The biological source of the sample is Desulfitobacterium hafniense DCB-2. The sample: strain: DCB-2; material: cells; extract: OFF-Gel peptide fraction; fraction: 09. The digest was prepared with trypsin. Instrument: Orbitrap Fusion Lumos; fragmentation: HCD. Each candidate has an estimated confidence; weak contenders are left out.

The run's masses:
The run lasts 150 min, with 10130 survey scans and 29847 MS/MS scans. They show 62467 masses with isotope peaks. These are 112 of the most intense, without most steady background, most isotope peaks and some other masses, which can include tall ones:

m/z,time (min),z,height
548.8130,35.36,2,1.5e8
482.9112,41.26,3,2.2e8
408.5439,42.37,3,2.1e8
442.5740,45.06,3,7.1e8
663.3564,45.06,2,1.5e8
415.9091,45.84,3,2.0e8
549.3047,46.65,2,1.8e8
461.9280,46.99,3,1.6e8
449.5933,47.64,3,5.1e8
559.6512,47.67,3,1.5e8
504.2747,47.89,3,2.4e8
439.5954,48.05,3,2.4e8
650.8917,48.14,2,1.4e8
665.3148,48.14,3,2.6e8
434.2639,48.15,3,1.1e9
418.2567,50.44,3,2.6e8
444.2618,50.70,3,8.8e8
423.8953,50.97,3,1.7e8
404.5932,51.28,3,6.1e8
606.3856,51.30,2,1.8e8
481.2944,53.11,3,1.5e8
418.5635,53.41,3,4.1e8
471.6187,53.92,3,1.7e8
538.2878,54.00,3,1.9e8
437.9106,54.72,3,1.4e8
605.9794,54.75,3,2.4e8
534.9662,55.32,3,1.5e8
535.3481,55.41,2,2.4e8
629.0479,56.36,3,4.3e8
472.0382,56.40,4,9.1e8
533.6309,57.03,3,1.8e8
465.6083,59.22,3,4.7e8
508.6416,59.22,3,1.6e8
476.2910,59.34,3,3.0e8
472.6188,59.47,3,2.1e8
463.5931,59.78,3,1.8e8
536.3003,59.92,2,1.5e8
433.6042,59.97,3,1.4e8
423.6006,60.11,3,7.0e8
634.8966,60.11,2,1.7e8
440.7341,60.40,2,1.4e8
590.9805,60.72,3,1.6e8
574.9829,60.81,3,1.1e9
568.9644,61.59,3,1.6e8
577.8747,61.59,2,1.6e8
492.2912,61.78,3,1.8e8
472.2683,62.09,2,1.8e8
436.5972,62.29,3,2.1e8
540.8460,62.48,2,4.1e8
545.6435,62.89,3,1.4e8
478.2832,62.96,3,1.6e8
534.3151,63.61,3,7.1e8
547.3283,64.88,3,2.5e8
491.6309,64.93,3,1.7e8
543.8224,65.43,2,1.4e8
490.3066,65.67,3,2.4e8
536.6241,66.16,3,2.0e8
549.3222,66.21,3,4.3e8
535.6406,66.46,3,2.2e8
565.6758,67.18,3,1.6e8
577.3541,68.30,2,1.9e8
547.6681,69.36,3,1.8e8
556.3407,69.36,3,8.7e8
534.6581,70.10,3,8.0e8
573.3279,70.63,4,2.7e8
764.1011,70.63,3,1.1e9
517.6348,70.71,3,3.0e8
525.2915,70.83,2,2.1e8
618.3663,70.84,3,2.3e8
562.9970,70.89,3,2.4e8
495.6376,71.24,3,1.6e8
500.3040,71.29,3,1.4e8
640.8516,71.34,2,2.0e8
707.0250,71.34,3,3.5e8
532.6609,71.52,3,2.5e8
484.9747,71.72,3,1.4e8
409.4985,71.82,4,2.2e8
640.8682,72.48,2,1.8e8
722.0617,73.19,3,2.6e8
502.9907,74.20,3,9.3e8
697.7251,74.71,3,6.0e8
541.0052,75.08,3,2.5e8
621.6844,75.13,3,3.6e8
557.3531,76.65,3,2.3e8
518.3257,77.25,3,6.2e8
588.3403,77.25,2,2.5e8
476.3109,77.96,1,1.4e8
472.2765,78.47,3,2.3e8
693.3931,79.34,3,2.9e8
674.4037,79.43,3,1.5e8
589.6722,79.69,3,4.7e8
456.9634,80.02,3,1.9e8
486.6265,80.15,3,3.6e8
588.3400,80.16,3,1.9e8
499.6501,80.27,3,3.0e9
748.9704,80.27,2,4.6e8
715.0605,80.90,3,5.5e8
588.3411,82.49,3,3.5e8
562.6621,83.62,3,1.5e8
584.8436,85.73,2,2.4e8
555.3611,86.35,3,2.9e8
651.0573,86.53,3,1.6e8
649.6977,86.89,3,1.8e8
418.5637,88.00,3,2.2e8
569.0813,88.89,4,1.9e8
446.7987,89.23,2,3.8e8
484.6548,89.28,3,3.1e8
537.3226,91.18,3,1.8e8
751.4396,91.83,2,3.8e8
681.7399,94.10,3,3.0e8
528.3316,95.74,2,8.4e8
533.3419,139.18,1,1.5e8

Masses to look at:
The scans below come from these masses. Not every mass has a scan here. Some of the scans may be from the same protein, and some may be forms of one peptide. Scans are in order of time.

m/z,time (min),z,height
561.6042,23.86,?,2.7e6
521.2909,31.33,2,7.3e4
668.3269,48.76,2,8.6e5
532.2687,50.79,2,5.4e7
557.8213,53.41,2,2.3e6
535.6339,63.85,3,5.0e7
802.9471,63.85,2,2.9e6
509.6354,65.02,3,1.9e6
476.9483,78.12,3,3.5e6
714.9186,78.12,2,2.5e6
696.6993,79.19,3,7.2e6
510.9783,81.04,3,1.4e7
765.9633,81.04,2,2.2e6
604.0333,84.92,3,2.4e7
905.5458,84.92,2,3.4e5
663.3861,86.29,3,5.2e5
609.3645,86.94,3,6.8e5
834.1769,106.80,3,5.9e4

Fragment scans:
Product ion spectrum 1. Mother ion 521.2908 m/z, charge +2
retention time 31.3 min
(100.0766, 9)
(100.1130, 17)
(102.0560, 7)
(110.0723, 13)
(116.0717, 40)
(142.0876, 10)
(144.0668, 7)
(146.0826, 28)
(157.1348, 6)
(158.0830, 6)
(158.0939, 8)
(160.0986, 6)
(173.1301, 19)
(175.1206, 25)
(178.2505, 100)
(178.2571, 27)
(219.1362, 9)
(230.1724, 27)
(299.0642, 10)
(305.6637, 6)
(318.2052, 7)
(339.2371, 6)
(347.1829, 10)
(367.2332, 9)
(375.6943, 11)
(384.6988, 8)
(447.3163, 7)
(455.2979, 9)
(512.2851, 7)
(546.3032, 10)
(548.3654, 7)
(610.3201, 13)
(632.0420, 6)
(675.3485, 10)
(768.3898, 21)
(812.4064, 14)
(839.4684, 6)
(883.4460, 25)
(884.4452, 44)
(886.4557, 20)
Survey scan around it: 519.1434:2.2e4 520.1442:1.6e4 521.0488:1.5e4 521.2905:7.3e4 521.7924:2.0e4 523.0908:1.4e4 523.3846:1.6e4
Likeliest peptide: [+229.1629]-HENTGVR - 0.98
Assigned peaks: 175.1206 -> y1 | 546.3032 -> y5 | 675.3485 -> y6 | 367.2332 -> b1 | 610.3201 -> b3 | 768.3898 -> b5 | 384.6988 -> b5²⁺ | 158.0939 -> y1-NH3 | 347.1829 -> b4-H2O²⁺ | 375.6943 -> b5-H2O²⁺ | 339.2371 -> a1 | 512.2851 -> precursor-H2O²⁺ | 102.0560 -> immonium E | 110.0723 -> immonium H | 230.1724 -> whole tag

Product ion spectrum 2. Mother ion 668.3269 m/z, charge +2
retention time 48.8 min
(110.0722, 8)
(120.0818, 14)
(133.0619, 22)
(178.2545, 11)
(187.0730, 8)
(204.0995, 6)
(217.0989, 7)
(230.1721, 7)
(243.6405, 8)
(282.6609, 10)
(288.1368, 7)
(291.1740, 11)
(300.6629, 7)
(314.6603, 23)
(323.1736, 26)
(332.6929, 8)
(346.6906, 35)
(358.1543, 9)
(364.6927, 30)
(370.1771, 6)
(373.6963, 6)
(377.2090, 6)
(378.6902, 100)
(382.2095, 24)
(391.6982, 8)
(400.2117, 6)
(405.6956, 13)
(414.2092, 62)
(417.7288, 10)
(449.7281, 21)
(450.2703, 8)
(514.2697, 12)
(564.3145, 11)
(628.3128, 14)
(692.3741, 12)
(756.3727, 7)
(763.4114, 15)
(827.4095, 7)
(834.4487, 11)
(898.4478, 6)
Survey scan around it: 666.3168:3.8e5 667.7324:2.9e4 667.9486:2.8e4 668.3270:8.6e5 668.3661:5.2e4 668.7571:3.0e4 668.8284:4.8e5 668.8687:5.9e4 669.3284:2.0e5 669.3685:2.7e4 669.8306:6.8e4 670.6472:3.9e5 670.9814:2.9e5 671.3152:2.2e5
Likeliest peptide: [+229.1629]-M[+15.9949]HNQAAFSAN - 0.98
Assigned peaks: 133.0619 -> y1 | 204.0995 -> y2 | 377.2090 -> b1 | 514.2697 -> b2 | 628.3128 -> b3 | 756.3727 -> b4 | 827.4095 -> b5 | 414.2092 -> b5²⁺ | 898.4478 -> b6 | 449.7281 -> b6²⁺ | 187.0730 -> y2-NH3 | 450.2703 -> b2-CH4SO | 564.3145 -> b3-CH4SO | 692.3741 -> b4-CH4SO | 763.4114 -> b5-CH4SO | 405.6956 -> b5-NH3²⁺ | 834.4487 -> b6-CH4SO | 110.0722 -> immonium H | 120.0818 -> immonium F | 230.1721 -> whole tag

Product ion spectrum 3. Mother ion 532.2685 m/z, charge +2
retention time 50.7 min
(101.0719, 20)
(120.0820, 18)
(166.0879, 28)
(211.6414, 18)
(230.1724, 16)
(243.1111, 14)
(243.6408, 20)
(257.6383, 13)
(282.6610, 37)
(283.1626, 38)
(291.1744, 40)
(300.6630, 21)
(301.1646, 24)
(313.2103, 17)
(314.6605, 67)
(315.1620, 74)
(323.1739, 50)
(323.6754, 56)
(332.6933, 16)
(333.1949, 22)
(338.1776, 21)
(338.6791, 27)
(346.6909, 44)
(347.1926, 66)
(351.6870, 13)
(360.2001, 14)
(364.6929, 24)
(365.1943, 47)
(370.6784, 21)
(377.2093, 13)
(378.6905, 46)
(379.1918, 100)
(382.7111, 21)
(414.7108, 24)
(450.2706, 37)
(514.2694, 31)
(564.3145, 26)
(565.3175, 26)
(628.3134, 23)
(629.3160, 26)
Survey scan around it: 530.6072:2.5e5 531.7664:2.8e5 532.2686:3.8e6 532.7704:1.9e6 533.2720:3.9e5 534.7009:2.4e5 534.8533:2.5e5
Against scan 2, this peptide measures about 272.12 Da lighter. Shared peaks include scan 2's b1, b2 and b3.
Likeliest peptide: [+229.1629]-M[+15.9949]HNQAAF - 0.70
Assigned peaks: 166.0879 -> y1 | 377.2093 -> b1 | 514.2694 -> b2 | 628.3134 -> b3 | 378.6905 -> b4²⁺ | 450.2706 -> b2-CH4SO | 564.3145 -> b3-CH4SO | 101.0719 -> immonium Q | 120.0820 -> immonium F | 230.1724 -> whole tag

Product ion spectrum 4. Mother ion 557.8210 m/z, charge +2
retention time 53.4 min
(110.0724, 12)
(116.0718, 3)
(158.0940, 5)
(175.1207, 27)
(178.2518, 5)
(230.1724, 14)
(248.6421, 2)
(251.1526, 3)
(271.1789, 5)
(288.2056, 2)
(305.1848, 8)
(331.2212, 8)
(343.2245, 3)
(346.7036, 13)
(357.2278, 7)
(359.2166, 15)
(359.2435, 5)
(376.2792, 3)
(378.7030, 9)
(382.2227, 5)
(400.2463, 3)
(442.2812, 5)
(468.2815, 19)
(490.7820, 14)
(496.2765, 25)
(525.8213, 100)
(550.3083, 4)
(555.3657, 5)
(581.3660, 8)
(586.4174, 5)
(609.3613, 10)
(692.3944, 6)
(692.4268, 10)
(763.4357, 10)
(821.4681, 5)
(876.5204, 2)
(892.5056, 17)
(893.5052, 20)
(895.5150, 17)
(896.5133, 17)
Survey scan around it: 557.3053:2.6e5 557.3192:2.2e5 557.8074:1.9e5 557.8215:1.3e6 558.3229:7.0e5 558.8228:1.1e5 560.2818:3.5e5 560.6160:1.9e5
Likeliest peptide: [+229.1629]-EHLM[+15.9949]ALR - 0.99
Assigned peaks: 175.1207 -> y1 | 288.2056 -> y2 | 359.2435 -> y3 | 359.2166 -> b1 | 496.2765 -> b2 | 609.3613 -> b3 | 378.7030 -> b4²⁺ | 158.0940 -> y1-NH3 | 271.1789 -> y2-NH3 | 442.2812 -> y4-CH4SO | 555.3657 -> y5-CH4SO | 692.4268 -> y6-CH4SO | 763.4357 -> b5-CH4SO | 876.5204 -> b6-CH4SO | 331.2212 -> a1 | 468.2815 -> a2 | 581.3660 -> a3 | 525.8213 -> precursor-CH4SO²⁺ | 110.0724 -> immonium H | 230.1724 -> whole tag

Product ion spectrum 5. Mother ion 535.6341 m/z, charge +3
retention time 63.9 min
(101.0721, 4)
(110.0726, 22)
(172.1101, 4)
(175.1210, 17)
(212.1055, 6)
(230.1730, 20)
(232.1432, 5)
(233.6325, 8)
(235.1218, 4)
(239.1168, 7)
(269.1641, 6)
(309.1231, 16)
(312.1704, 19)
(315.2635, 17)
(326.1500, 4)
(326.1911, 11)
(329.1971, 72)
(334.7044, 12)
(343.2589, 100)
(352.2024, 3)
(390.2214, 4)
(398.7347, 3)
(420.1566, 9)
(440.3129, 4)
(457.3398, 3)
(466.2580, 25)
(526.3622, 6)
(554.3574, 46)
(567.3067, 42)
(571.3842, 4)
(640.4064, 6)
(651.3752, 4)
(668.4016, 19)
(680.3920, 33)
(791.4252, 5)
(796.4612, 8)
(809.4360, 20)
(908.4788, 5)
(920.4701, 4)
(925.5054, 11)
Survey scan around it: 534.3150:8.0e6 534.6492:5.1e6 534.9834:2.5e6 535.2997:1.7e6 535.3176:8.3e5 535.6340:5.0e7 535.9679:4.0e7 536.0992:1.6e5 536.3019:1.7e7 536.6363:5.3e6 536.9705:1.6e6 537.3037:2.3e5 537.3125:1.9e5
Likeliest peptide: [+229.1629]-LPNNQELTHPGR - 0.99
Assigned peaks: 175.1210 -> y1 | 232.1432 -> y2 | 329.1971 -> y3 | 466.2580 -> y4 | 233.6325 -> y4²⁺ | 567.3067 -> y5 | 680.3920 -> y6 | 809.4360 -> y7 | 343.2589 -> b1 | 440.3129 -> b2 | 554.3574 -> b3 | 668.4016 -> b4 | 796.4612 -> b5 | 925.5054 -> b6 | 312.1704 -> y3-NH3 | 791.4252 -> y7-H2O | 920.4701 -> y8-NH3 | 651.3752 -> b4-NH3 | 908.4788 -> b6-NH3 | 315.2635 -> a1 | 526.3622 -> a3 | 640.4064 -> a4 | 212.1055 -> int. PN | 235.1218 -> int. HP | 239.1168 -> int. TH | 326.1500 -> int. PNN | 352.2024 -> int. LTH | 101.0721 -> immonium Q | 110.0726 -> immonium H | 230.1730 -> whole tag

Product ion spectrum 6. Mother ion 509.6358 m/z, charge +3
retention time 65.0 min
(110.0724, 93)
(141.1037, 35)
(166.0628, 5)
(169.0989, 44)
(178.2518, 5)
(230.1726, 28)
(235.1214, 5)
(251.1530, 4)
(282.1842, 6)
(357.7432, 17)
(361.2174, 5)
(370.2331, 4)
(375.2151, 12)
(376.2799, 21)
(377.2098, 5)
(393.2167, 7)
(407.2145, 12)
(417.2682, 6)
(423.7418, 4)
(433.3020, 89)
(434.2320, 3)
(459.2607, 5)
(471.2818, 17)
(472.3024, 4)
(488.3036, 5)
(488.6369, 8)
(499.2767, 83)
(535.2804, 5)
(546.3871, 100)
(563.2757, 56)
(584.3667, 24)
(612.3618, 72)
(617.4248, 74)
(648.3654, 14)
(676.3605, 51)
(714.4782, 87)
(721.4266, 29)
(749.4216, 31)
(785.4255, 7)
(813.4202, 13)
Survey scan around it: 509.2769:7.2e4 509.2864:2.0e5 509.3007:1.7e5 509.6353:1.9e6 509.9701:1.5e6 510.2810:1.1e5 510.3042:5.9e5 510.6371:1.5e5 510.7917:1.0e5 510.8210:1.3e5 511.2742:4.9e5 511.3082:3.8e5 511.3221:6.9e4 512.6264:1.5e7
Likeliest peptide: [+229.1629]-M[+15.9949]GEIHPALGK[+229.1629] - 0.99
Assigned peaks: 376.2799 -> y1 | 433.3020 -> y2 | 546.3871 -> y3 | 617.4248 -> y4 | 714.4782 -> y5 | 357.7432 -> y5²⁺ | 377.2098 -> b1 | 434.2320 -> b2 | 563.2757 -> b3 | 676.3605 -> b4 | 813.4202 -> b5 | 407.2145 -> b5²⁺ | 370.2331 -> b2-CH4SO | 499.2767 -> b3-CH4SO | 612.3618 -> b4-CH4SO | 749.4216 -> b5-CH4SO | 535.2804 -> a3 | 648.3654 -> a4 | 785.4255 -> a5 | 488.3036 -> precursor-CH4SO³⁺ | 141.1037 -> int. PA-CO | 169.0989 -> int. PA | 235.1214 -> int. HP | 251.1530 -> int. IH | 282.1842 -> int. PAL | 110.0724 -> immonium H | 230.1726 -> whole tag | 488.6369 -> precursor-CH4SO³⁺ iso1

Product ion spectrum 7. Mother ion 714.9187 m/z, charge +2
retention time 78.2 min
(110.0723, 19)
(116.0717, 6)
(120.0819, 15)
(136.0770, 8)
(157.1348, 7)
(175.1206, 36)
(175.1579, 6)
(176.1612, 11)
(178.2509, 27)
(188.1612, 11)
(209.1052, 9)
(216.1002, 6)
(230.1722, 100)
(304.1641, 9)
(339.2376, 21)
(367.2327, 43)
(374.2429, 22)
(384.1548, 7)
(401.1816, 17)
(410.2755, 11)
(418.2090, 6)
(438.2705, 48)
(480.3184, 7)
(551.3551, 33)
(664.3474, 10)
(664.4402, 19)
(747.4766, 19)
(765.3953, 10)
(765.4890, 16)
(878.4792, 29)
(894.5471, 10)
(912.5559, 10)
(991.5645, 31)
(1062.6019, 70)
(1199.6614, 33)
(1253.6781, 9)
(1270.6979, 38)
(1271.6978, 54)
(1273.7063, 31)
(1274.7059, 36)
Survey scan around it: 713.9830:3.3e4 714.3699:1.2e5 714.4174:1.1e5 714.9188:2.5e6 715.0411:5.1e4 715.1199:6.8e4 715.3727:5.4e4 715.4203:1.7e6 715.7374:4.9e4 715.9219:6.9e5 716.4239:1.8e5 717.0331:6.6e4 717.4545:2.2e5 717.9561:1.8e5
Likeliest peptide: [+229.1629]-HAILTFVNER - 0.99
Assigned peaks: 175.1206 -> y1 | 304.1641 -> y2 | 418.2090 -> y3 | 664.3474 -> y5 | 765.3953 -> y6 | 878.4792 -> y7 | 991.5645 -> y8 | 1062.6019 -> y9 | 367.2327 -> b1 | 438.2705 -> b2 | 551.3551 -> b3 | 664.4402 -> b4 | 765.4890 -> b5 | 912.5559 -> b6 | 401.1816 -> y3-NH3 | 747.4766 -> b5-H2O | 374.2429 -> b5-H2O²⁺ | 894.5471 -> b6-H2O | 339.2376 -> a1 | 410.2755 -> a2 | 110.0723 -> immonium H | 120.0819 -> immonium F | 230.1722 -> whole tag

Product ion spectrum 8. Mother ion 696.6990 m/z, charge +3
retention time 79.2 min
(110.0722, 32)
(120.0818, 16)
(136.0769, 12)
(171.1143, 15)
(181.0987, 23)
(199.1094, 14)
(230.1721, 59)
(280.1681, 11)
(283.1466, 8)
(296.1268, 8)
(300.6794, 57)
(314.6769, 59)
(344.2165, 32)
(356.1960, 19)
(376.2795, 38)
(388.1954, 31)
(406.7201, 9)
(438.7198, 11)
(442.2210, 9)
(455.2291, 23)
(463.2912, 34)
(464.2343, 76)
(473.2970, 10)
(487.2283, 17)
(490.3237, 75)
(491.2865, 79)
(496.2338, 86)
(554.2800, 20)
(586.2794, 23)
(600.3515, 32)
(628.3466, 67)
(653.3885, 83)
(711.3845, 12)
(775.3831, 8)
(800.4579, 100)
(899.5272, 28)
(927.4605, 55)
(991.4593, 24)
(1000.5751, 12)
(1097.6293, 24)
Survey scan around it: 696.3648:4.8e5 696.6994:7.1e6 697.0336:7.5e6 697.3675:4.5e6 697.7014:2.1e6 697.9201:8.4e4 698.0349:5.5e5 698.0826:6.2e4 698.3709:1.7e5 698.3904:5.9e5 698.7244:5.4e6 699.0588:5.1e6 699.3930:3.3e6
Likeliest peptide: [+229.1629]-NFHM[+15.9949]TDPTVFYNK[+229.1629] - 0.99
Assigned peaks: 376.2795 -> y1 | 490.3237 -> y2 | 653.3885 -> y3 | 800.4579 -> y4 | 899.5272 -> y5 | 1000.5751 -> y6 | 1097.6293 -> y7 | 344.2165 -> b1 | 491.2865 -> b2 | 628.3466 -> b3 | 314.6769 -> b3²⁺ | 775.3831 -> b4 | 388.1954 -> b4²⁺ | 438.7198 -> b5²⁺ | 991.4593 -> b6 | 496.2338 -> b6²⁺ | 473.2970 -> y2-NH3 | 711.3845 -> b4-CH4SO | 927.4605 -> b6-CH4SO | 487.2283 -> b6-H2O²⁺ | 586.2794 -> b8-H2O²⁺ | 463.2912 -> a2 | 600.3515 -> a3 | 171.1143 -> int. PT-CO | 181.0987 -> int. PT-H2O | 199.1094 -> int. PT | 110.0722 -> immonium H | 120.0818 -> immonium F | 136.0769 -> immonium Y | 230.1721 -> whole tag

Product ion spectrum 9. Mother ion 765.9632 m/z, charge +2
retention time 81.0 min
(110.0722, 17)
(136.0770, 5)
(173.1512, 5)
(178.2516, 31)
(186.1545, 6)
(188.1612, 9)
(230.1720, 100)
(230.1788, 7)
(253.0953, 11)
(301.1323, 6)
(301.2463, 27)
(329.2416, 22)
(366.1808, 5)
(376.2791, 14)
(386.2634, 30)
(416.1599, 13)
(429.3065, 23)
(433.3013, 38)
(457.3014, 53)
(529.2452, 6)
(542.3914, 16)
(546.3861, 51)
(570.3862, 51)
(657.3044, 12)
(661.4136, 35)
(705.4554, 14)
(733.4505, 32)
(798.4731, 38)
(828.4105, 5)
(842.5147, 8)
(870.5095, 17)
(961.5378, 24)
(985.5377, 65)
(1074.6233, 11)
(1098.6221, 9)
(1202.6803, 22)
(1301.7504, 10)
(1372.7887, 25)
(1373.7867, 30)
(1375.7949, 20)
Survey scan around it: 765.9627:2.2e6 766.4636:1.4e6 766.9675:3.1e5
Likeliest peptide: [+229.1629]-VGALYHDIGK[+229.1629] - 0.99
Assigned peaks: 376.2791 -> y1 | 433.3013 -> y2 | 546.3861 -> y3 | 661.4136 -> y4 | 798.4731 -> y5 | 961.5378 -> y6 | 1074.6233 -> y7 | 1202.6803 -> y9 | 329.2416 -> b1 | 386.2634 -> b2 | 457.3014 -> b3 | 570.3862 -> b4 | 733.4505 -> b5 | 870.5095 -> b6 | 985.5377 -> b7 | 1098.6221 -> b8 | 301.2463 -> a1 | 429.3065 -> a3 | 542.3914 -> a4 | 705.4554 -> a5 | 842.5147 -> a6 | 253.0953 -> int. HD | 301.1323 -> int. YH | 366.1808 -> int. HDI | 416.1599 -> int. YHD | 529.2452 -> int. LYHD | 110.0722 -> immonium H | 136.0770 -> immonium Y | 230.1720 -> whole tag

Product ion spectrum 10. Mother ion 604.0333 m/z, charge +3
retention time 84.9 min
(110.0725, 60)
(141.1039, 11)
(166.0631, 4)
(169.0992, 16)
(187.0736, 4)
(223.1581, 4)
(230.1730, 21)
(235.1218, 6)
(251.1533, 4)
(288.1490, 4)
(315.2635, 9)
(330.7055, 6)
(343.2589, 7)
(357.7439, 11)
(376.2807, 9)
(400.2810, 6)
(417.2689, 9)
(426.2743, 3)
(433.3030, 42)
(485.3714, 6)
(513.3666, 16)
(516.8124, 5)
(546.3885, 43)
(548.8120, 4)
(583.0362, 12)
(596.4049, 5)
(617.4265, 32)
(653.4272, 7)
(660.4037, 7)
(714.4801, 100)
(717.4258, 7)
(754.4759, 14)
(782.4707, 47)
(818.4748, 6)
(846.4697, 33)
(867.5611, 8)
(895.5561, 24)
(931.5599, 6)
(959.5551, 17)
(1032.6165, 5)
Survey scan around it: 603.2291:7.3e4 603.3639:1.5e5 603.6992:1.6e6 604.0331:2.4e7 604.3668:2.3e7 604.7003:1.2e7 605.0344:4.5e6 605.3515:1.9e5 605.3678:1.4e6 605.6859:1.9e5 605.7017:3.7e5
Compared with scan 6, this peptide measures about 283.19 Da heavier. Recurring here: that scan's y1, y2, y3, y4, y5 and y5²⁺. Moved by the same mass, divided by the ion's charge: scan 6's b1 to 660.4037 (b4 here), b2 to 717.4258 (b5 here), b3 to 846.4697 (b6 here), b4 to 959.5551 (b7 here), b5²⁺ to 548.8120 (b8²⁺ here).
Likeliest peptide: [+229.1629]-IGLM[+15.9949]GEIHPALGK[+229.1629] - 0.99
Assigned peaks: 376.2807 -> y1 | 433.3030 -> y2 | 546.3885 -> y3 | 617.4265 -> y4 | 714.4801 -> y5 | 357.7439 -> y5²⁺ | 426.2743 -> y6²⁺ | 343.2589 -> b1 | 400.2810 -> b2 | 513.3666 -> b3 | 660.4037 -> b4 | 717.4258 -> b5 | 846.4697 -> b6 | 959.5551 -> b7 | 548.8120 -> b8²⁺ | 596.4049 -> b4-CH4SO | 653.4272 -> b5-CH4SO | 782.4707 -> b6-CH4SO | 895.5561 -> b7-CH4SO | 1032.6165 -> b8-CH4SO | 315.2635 -> a1 | 485.3714 -> a3 | 818.4748 -> a6 | 931.5599 -> a7 | 141.1039 -> int. PA-CO | 169.0992 -> int. PA | 187.0736 -> int. GE | 223.1581 -> int. IH-CO | 235.1218 -> int. HP | 251.1533 -> int. IH | 110.0725 -> immonium H | 230.1730 -> whole tag

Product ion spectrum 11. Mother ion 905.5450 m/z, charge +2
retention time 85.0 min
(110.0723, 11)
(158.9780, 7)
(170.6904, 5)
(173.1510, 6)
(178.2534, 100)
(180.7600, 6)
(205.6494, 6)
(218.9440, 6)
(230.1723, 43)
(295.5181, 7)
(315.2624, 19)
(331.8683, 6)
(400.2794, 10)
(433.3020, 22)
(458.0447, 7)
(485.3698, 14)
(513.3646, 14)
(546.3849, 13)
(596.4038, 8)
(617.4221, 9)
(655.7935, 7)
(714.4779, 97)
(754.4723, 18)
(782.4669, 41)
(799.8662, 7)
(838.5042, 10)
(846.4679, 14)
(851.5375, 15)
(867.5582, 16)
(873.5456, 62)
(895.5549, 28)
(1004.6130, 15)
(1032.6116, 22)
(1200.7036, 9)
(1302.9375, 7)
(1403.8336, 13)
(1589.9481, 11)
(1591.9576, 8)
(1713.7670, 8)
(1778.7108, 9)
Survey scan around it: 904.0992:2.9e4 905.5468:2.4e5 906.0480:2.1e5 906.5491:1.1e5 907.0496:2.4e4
The same neutral mass as scan 10, at another charge and at about the same time. The peaks in common include that scan's b2, b3, b6, y2, y3, y4 and y5.
Likeliest peptide: [+229.1629]-IGLM[+15.9949]GEIHPALGK[+229.1629] - 0.99
Assigned peaks: 433.3020 -> y2 | 546.3849 -> y3 | 617.4221 -> y4 | 714.4779 -> y5 | 851.5375 -> y6 | 400.2794 -> b2 | 513.3646 -> b3 | 846.4679 -> b6 | 1403.8336 -> y12-CH4SO | 596.4038 -> b4-CH4SO | 782.4669 -> b6-CH4SO | 895.5549 -> b7-CH4SO | 1032.6116 -> b8-CH4SO | 1200.7036 -> b10-CH4SO | 315.2624 -> a1 | 485.3698 -> a3 | 873.5456 -> precursor-CH4SO²⁺ | 110.0723 -> immonium H | 230.1723 -> whole tag

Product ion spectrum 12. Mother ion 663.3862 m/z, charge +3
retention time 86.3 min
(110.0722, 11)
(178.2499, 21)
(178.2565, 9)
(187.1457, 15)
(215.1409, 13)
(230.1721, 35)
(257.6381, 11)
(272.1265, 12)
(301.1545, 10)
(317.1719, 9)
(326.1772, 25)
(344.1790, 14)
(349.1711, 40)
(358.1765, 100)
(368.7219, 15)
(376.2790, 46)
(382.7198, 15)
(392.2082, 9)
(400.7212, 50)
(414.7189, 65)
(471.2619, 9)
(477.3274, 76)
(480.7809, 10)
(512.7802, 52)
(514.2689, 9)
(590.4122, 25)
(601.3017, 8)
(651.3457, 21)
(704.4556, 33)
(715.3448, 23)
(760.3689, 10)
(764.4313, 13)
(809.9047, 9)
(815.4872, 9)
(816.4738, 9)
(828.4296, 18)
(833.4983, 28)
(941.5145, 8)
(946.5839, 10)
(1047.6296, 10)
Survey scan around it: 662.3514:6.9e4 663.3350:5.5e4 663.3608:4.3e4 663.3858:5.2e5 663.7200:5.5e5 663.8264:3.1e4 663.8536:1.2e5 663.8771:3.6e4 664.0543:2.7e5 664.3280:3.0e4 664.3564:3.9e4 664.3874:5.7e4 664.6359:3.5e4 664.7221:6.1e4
Likeliest peptide: [+229.1629]-M[+15.9949]HSNILTIENLTK[+229.1629] - 0.99
Assigned peaks: 376.2790 -> y1 | 477.3274 -> y2 | 590.4122 -> y3 | 704.4556 -> y4 | 833.4983 -> y5 | 946.5839 -> y6 | 1047.6296 -> y7 | 514.2689 -> b2 | 257.6381 -> b2²⁺ | 601.3017 -> b3 | 301.1545 -> b3²⁺ | 715.3448 -> b4 | 358.1765 -> b4²⁺ | 828.4296 -> b5 | 414.7189 -> b5²⁺ | 941.5145 -> b6 | 471.2619 -> b6²⁺ | 815.4872 -> y5-H2O | 816.4738 -> y5-NH3 | 651.3457 -> b4-CH4SO | 349.1711 -> b4-H2O²⁺ | 764.4313 -> b5-CH4SO | 512.7802 -> b7-H2O²⁺ | 187.1457 -> int. LT-CO | 215.1409 -> int. LT | 110.0722 -> immonium H | 230.1721 -> whole tag

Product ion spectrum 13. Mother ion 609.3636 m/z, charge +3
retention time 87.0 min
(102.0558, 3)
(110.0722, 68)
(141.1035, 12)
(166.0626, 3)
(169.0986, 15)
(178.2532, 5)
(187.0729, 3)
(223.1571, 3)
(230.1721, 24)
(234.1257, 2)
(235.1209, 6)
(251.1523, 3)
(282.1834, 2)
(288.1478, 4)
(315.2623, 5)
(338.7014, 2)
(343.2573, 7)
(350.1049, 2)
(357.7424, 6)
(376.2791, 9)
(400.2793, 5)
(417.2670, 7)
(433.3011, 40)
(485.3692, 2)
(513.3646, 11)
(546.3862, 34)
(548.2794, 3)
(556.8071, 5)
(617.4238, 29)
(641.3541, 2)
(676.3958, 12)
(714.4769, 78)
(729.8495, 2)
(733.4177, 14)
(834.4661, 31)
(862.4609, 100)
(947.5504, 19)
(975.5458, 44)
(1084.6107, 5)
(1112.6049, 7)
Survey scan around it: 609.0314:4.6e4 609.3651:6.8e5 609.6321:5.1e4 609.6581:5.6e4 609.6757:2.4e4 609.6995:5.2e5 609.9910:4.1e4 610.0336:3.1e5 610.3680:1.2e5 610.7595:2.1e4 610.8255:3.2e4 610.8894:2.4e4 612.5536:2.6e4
Against scan 10, this peptide measures about 15.99 Da heavier. Shared peaks include scan 10's b2, b3, y1, y2, y3, y4, y5 and y5²⁺. Moved by the same mass, divided by the ion's charge: scan 10's b4 to 676.3958, b5 to 733.4177, b6 to 862.4609, b7 to 975.5458, b8²⁺ to 556.8071.
Likeliest peptide: [+229.1629]-IGLM[+31.9898]GEIHPALGK[+229.1629] - 0.90
Assigned peaks: 376.2791 -> y1 | 433.3011 -> y2 | 546.3862 -> y3 | 617.4238 -> y4 | 714.4769 -> y5 | 357.7424 -> y5²⁺ | 343.2573 -> b1 | 400.2793 -> b2 | 513.3646 -> b3 | 676.3958 -> b4 | 733.4177 -> b5 | 862.4609 -> b6 | 975.5458 -> b7 | 1112.6049 -> b8 | 556.8071 -> b8²⁺ | 315.2623 -> a1 | 485.3692 -> a3 | 834.4661 -> a6 | 947.5504 -> a7 | 1084.6107 -> a8 | 141.1035 -> int. PA-CO | 169.0986 -> int. PA | 187.0729 -> int. GE | 223.1571 -> int. IH-CO | 235.1209 -> int. HP | 251.1523 -> int. IH | 282.1834 -> int. PAL | 350.1049 -> int. M[+31.9898]GE | 102.0558 -> immonium E | 110.0722 -> immonium H | 230.1721 -> whole tag

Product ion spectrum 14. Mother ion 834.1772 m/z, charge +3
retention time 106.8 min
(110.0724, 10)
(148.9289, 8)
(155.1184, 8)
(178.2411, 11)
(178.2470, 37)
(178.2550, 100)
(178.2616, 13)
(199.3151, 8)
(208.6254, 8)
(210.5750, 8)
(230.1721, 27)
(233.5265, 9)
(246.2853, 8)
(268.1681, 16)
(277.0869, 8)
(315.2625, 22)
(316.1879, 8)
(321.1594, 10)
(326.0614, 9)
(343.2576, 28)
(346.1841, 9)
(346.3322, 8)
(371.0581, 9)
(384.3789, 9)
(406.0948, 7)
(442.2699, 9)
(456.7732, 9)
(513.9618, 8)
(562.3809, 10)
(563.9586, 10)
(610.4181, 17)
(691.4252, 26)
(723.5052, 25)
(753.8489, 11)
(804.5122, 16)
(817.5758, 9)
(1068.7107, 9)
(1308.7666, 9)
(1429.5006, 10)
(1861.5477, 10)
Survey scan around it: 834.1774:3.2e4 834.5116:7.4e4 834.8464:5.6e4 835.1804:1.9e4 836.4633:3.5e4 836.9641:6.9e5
Likeliest peptide: [+229.1629]-IPVALPGTTLPNGVHIEVSK[+229.1629] - 0.90
Assigned peaks: 562.3809 -> y3 | 691.4252 -> y4 | 804.5122 -> y5 | 1308.7666 -> y10 | 343.2576 -> b1 | 610.4181 -> b4 | 723.5052 -> b5 | 315.2625 -> a1 | 268.1681 -> int. PVA | 316.1879 -> int. TTL | 110.0724 -> immonium H | 230.1721 -> whole tag

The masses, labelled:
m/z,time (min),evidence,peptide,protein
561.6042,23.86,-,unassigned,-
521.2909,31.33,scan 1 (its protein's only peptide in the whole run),[+229.1629]-HENTGVR,4Fe-4S ferredoxin iron-sulfur binding domain protein (B8FRA1) (rests on one peptide)
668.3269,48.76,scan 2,[+229.1629]-M[+15.9949]HNQAAFSAN,Abortive phage infection protein C-terminal domain-containing protein (B8FXD1)
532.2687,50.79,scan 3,[+229.1629]-M[+15.9949]HNQAAF (uncertain),"Abortive phage infection protein C-terminal domain-containing protein (B8FXD1), if the peptide is right"
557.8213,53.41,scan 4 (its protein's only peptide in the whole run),[+229.1629]-EHLM[+15.9949]ALR,rnhB (rests on one peptide)
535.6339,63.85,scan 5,[+229.1629]-LPNNQELTHPGR,pheT
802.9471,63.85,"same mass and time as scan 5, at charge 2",[+229.1629]-LPNNQELTHPGR,pheT
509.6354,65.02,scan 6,[+229.1629]-M[+15.9949]GEIHPALGK[+229.1629],pheT
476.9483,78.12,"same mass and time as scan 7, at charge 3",[+229.1629]-HAILTFVNER,DSY1630
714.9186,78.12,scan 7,[+229.1629]-HAILTFVNER,DSY1630
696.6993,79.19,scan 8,[+229.1629]-NFHM[+15.9949]TDPTVFYNK[+229.1629],DSY1630
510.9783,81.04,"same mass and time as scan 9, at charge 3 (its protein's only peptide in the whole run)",[+229.1629]-VGALYHDIGK[+229.1629],Metal dependent phosphohydrolase (B8FUL4) (rests on one peptide)
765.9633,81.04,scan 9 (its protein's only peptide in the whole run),[+229.1629]-VGALYHDIGK[+229.1629],Metal dependent phosphohydrolase (B8FUL4) (rests on one peptide)
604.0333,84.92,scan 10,[+229.1629]-IGLM[+15.9949]GEIHPALGK[+229.1629],pheT
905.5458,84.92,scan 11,[+229.1629]-IGLM[+15.9949]GEIHPALGK[+229.1629],pheT
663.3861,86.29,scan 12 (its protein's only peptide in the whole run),[+229.1629]-M[+15.9949]HSNILTIENLTK[+229.1629],"Oligopeptide/dipeptide ABC transporter, ATPase subunit (B8G1N3) (rests on one peptide)"
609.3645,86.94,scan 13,[+229.1629]-IGLM[+31.9898]GEIHPALGK[+229.1629],pheT
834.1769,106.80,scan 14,[+229.1629]-IPVALPGTTLPNGVHIEVSK[+229.1629],pheT

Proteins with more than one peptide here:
- Scans 5, 6, 10, 11, 13 and 14: 4 peptides of Phenylalanine--tRNA ligase beta subunit (pheT, B8G0L9). These scans cover residues 89-108, 642-653 and 664-676 of its 801 residues.
- Scans 7 and 8: 2 peptides of UPF0182 protein DSY1630 (DSY1630, Q24X23). These scans cover residues 72-81 and 670-682 of its 960 residues.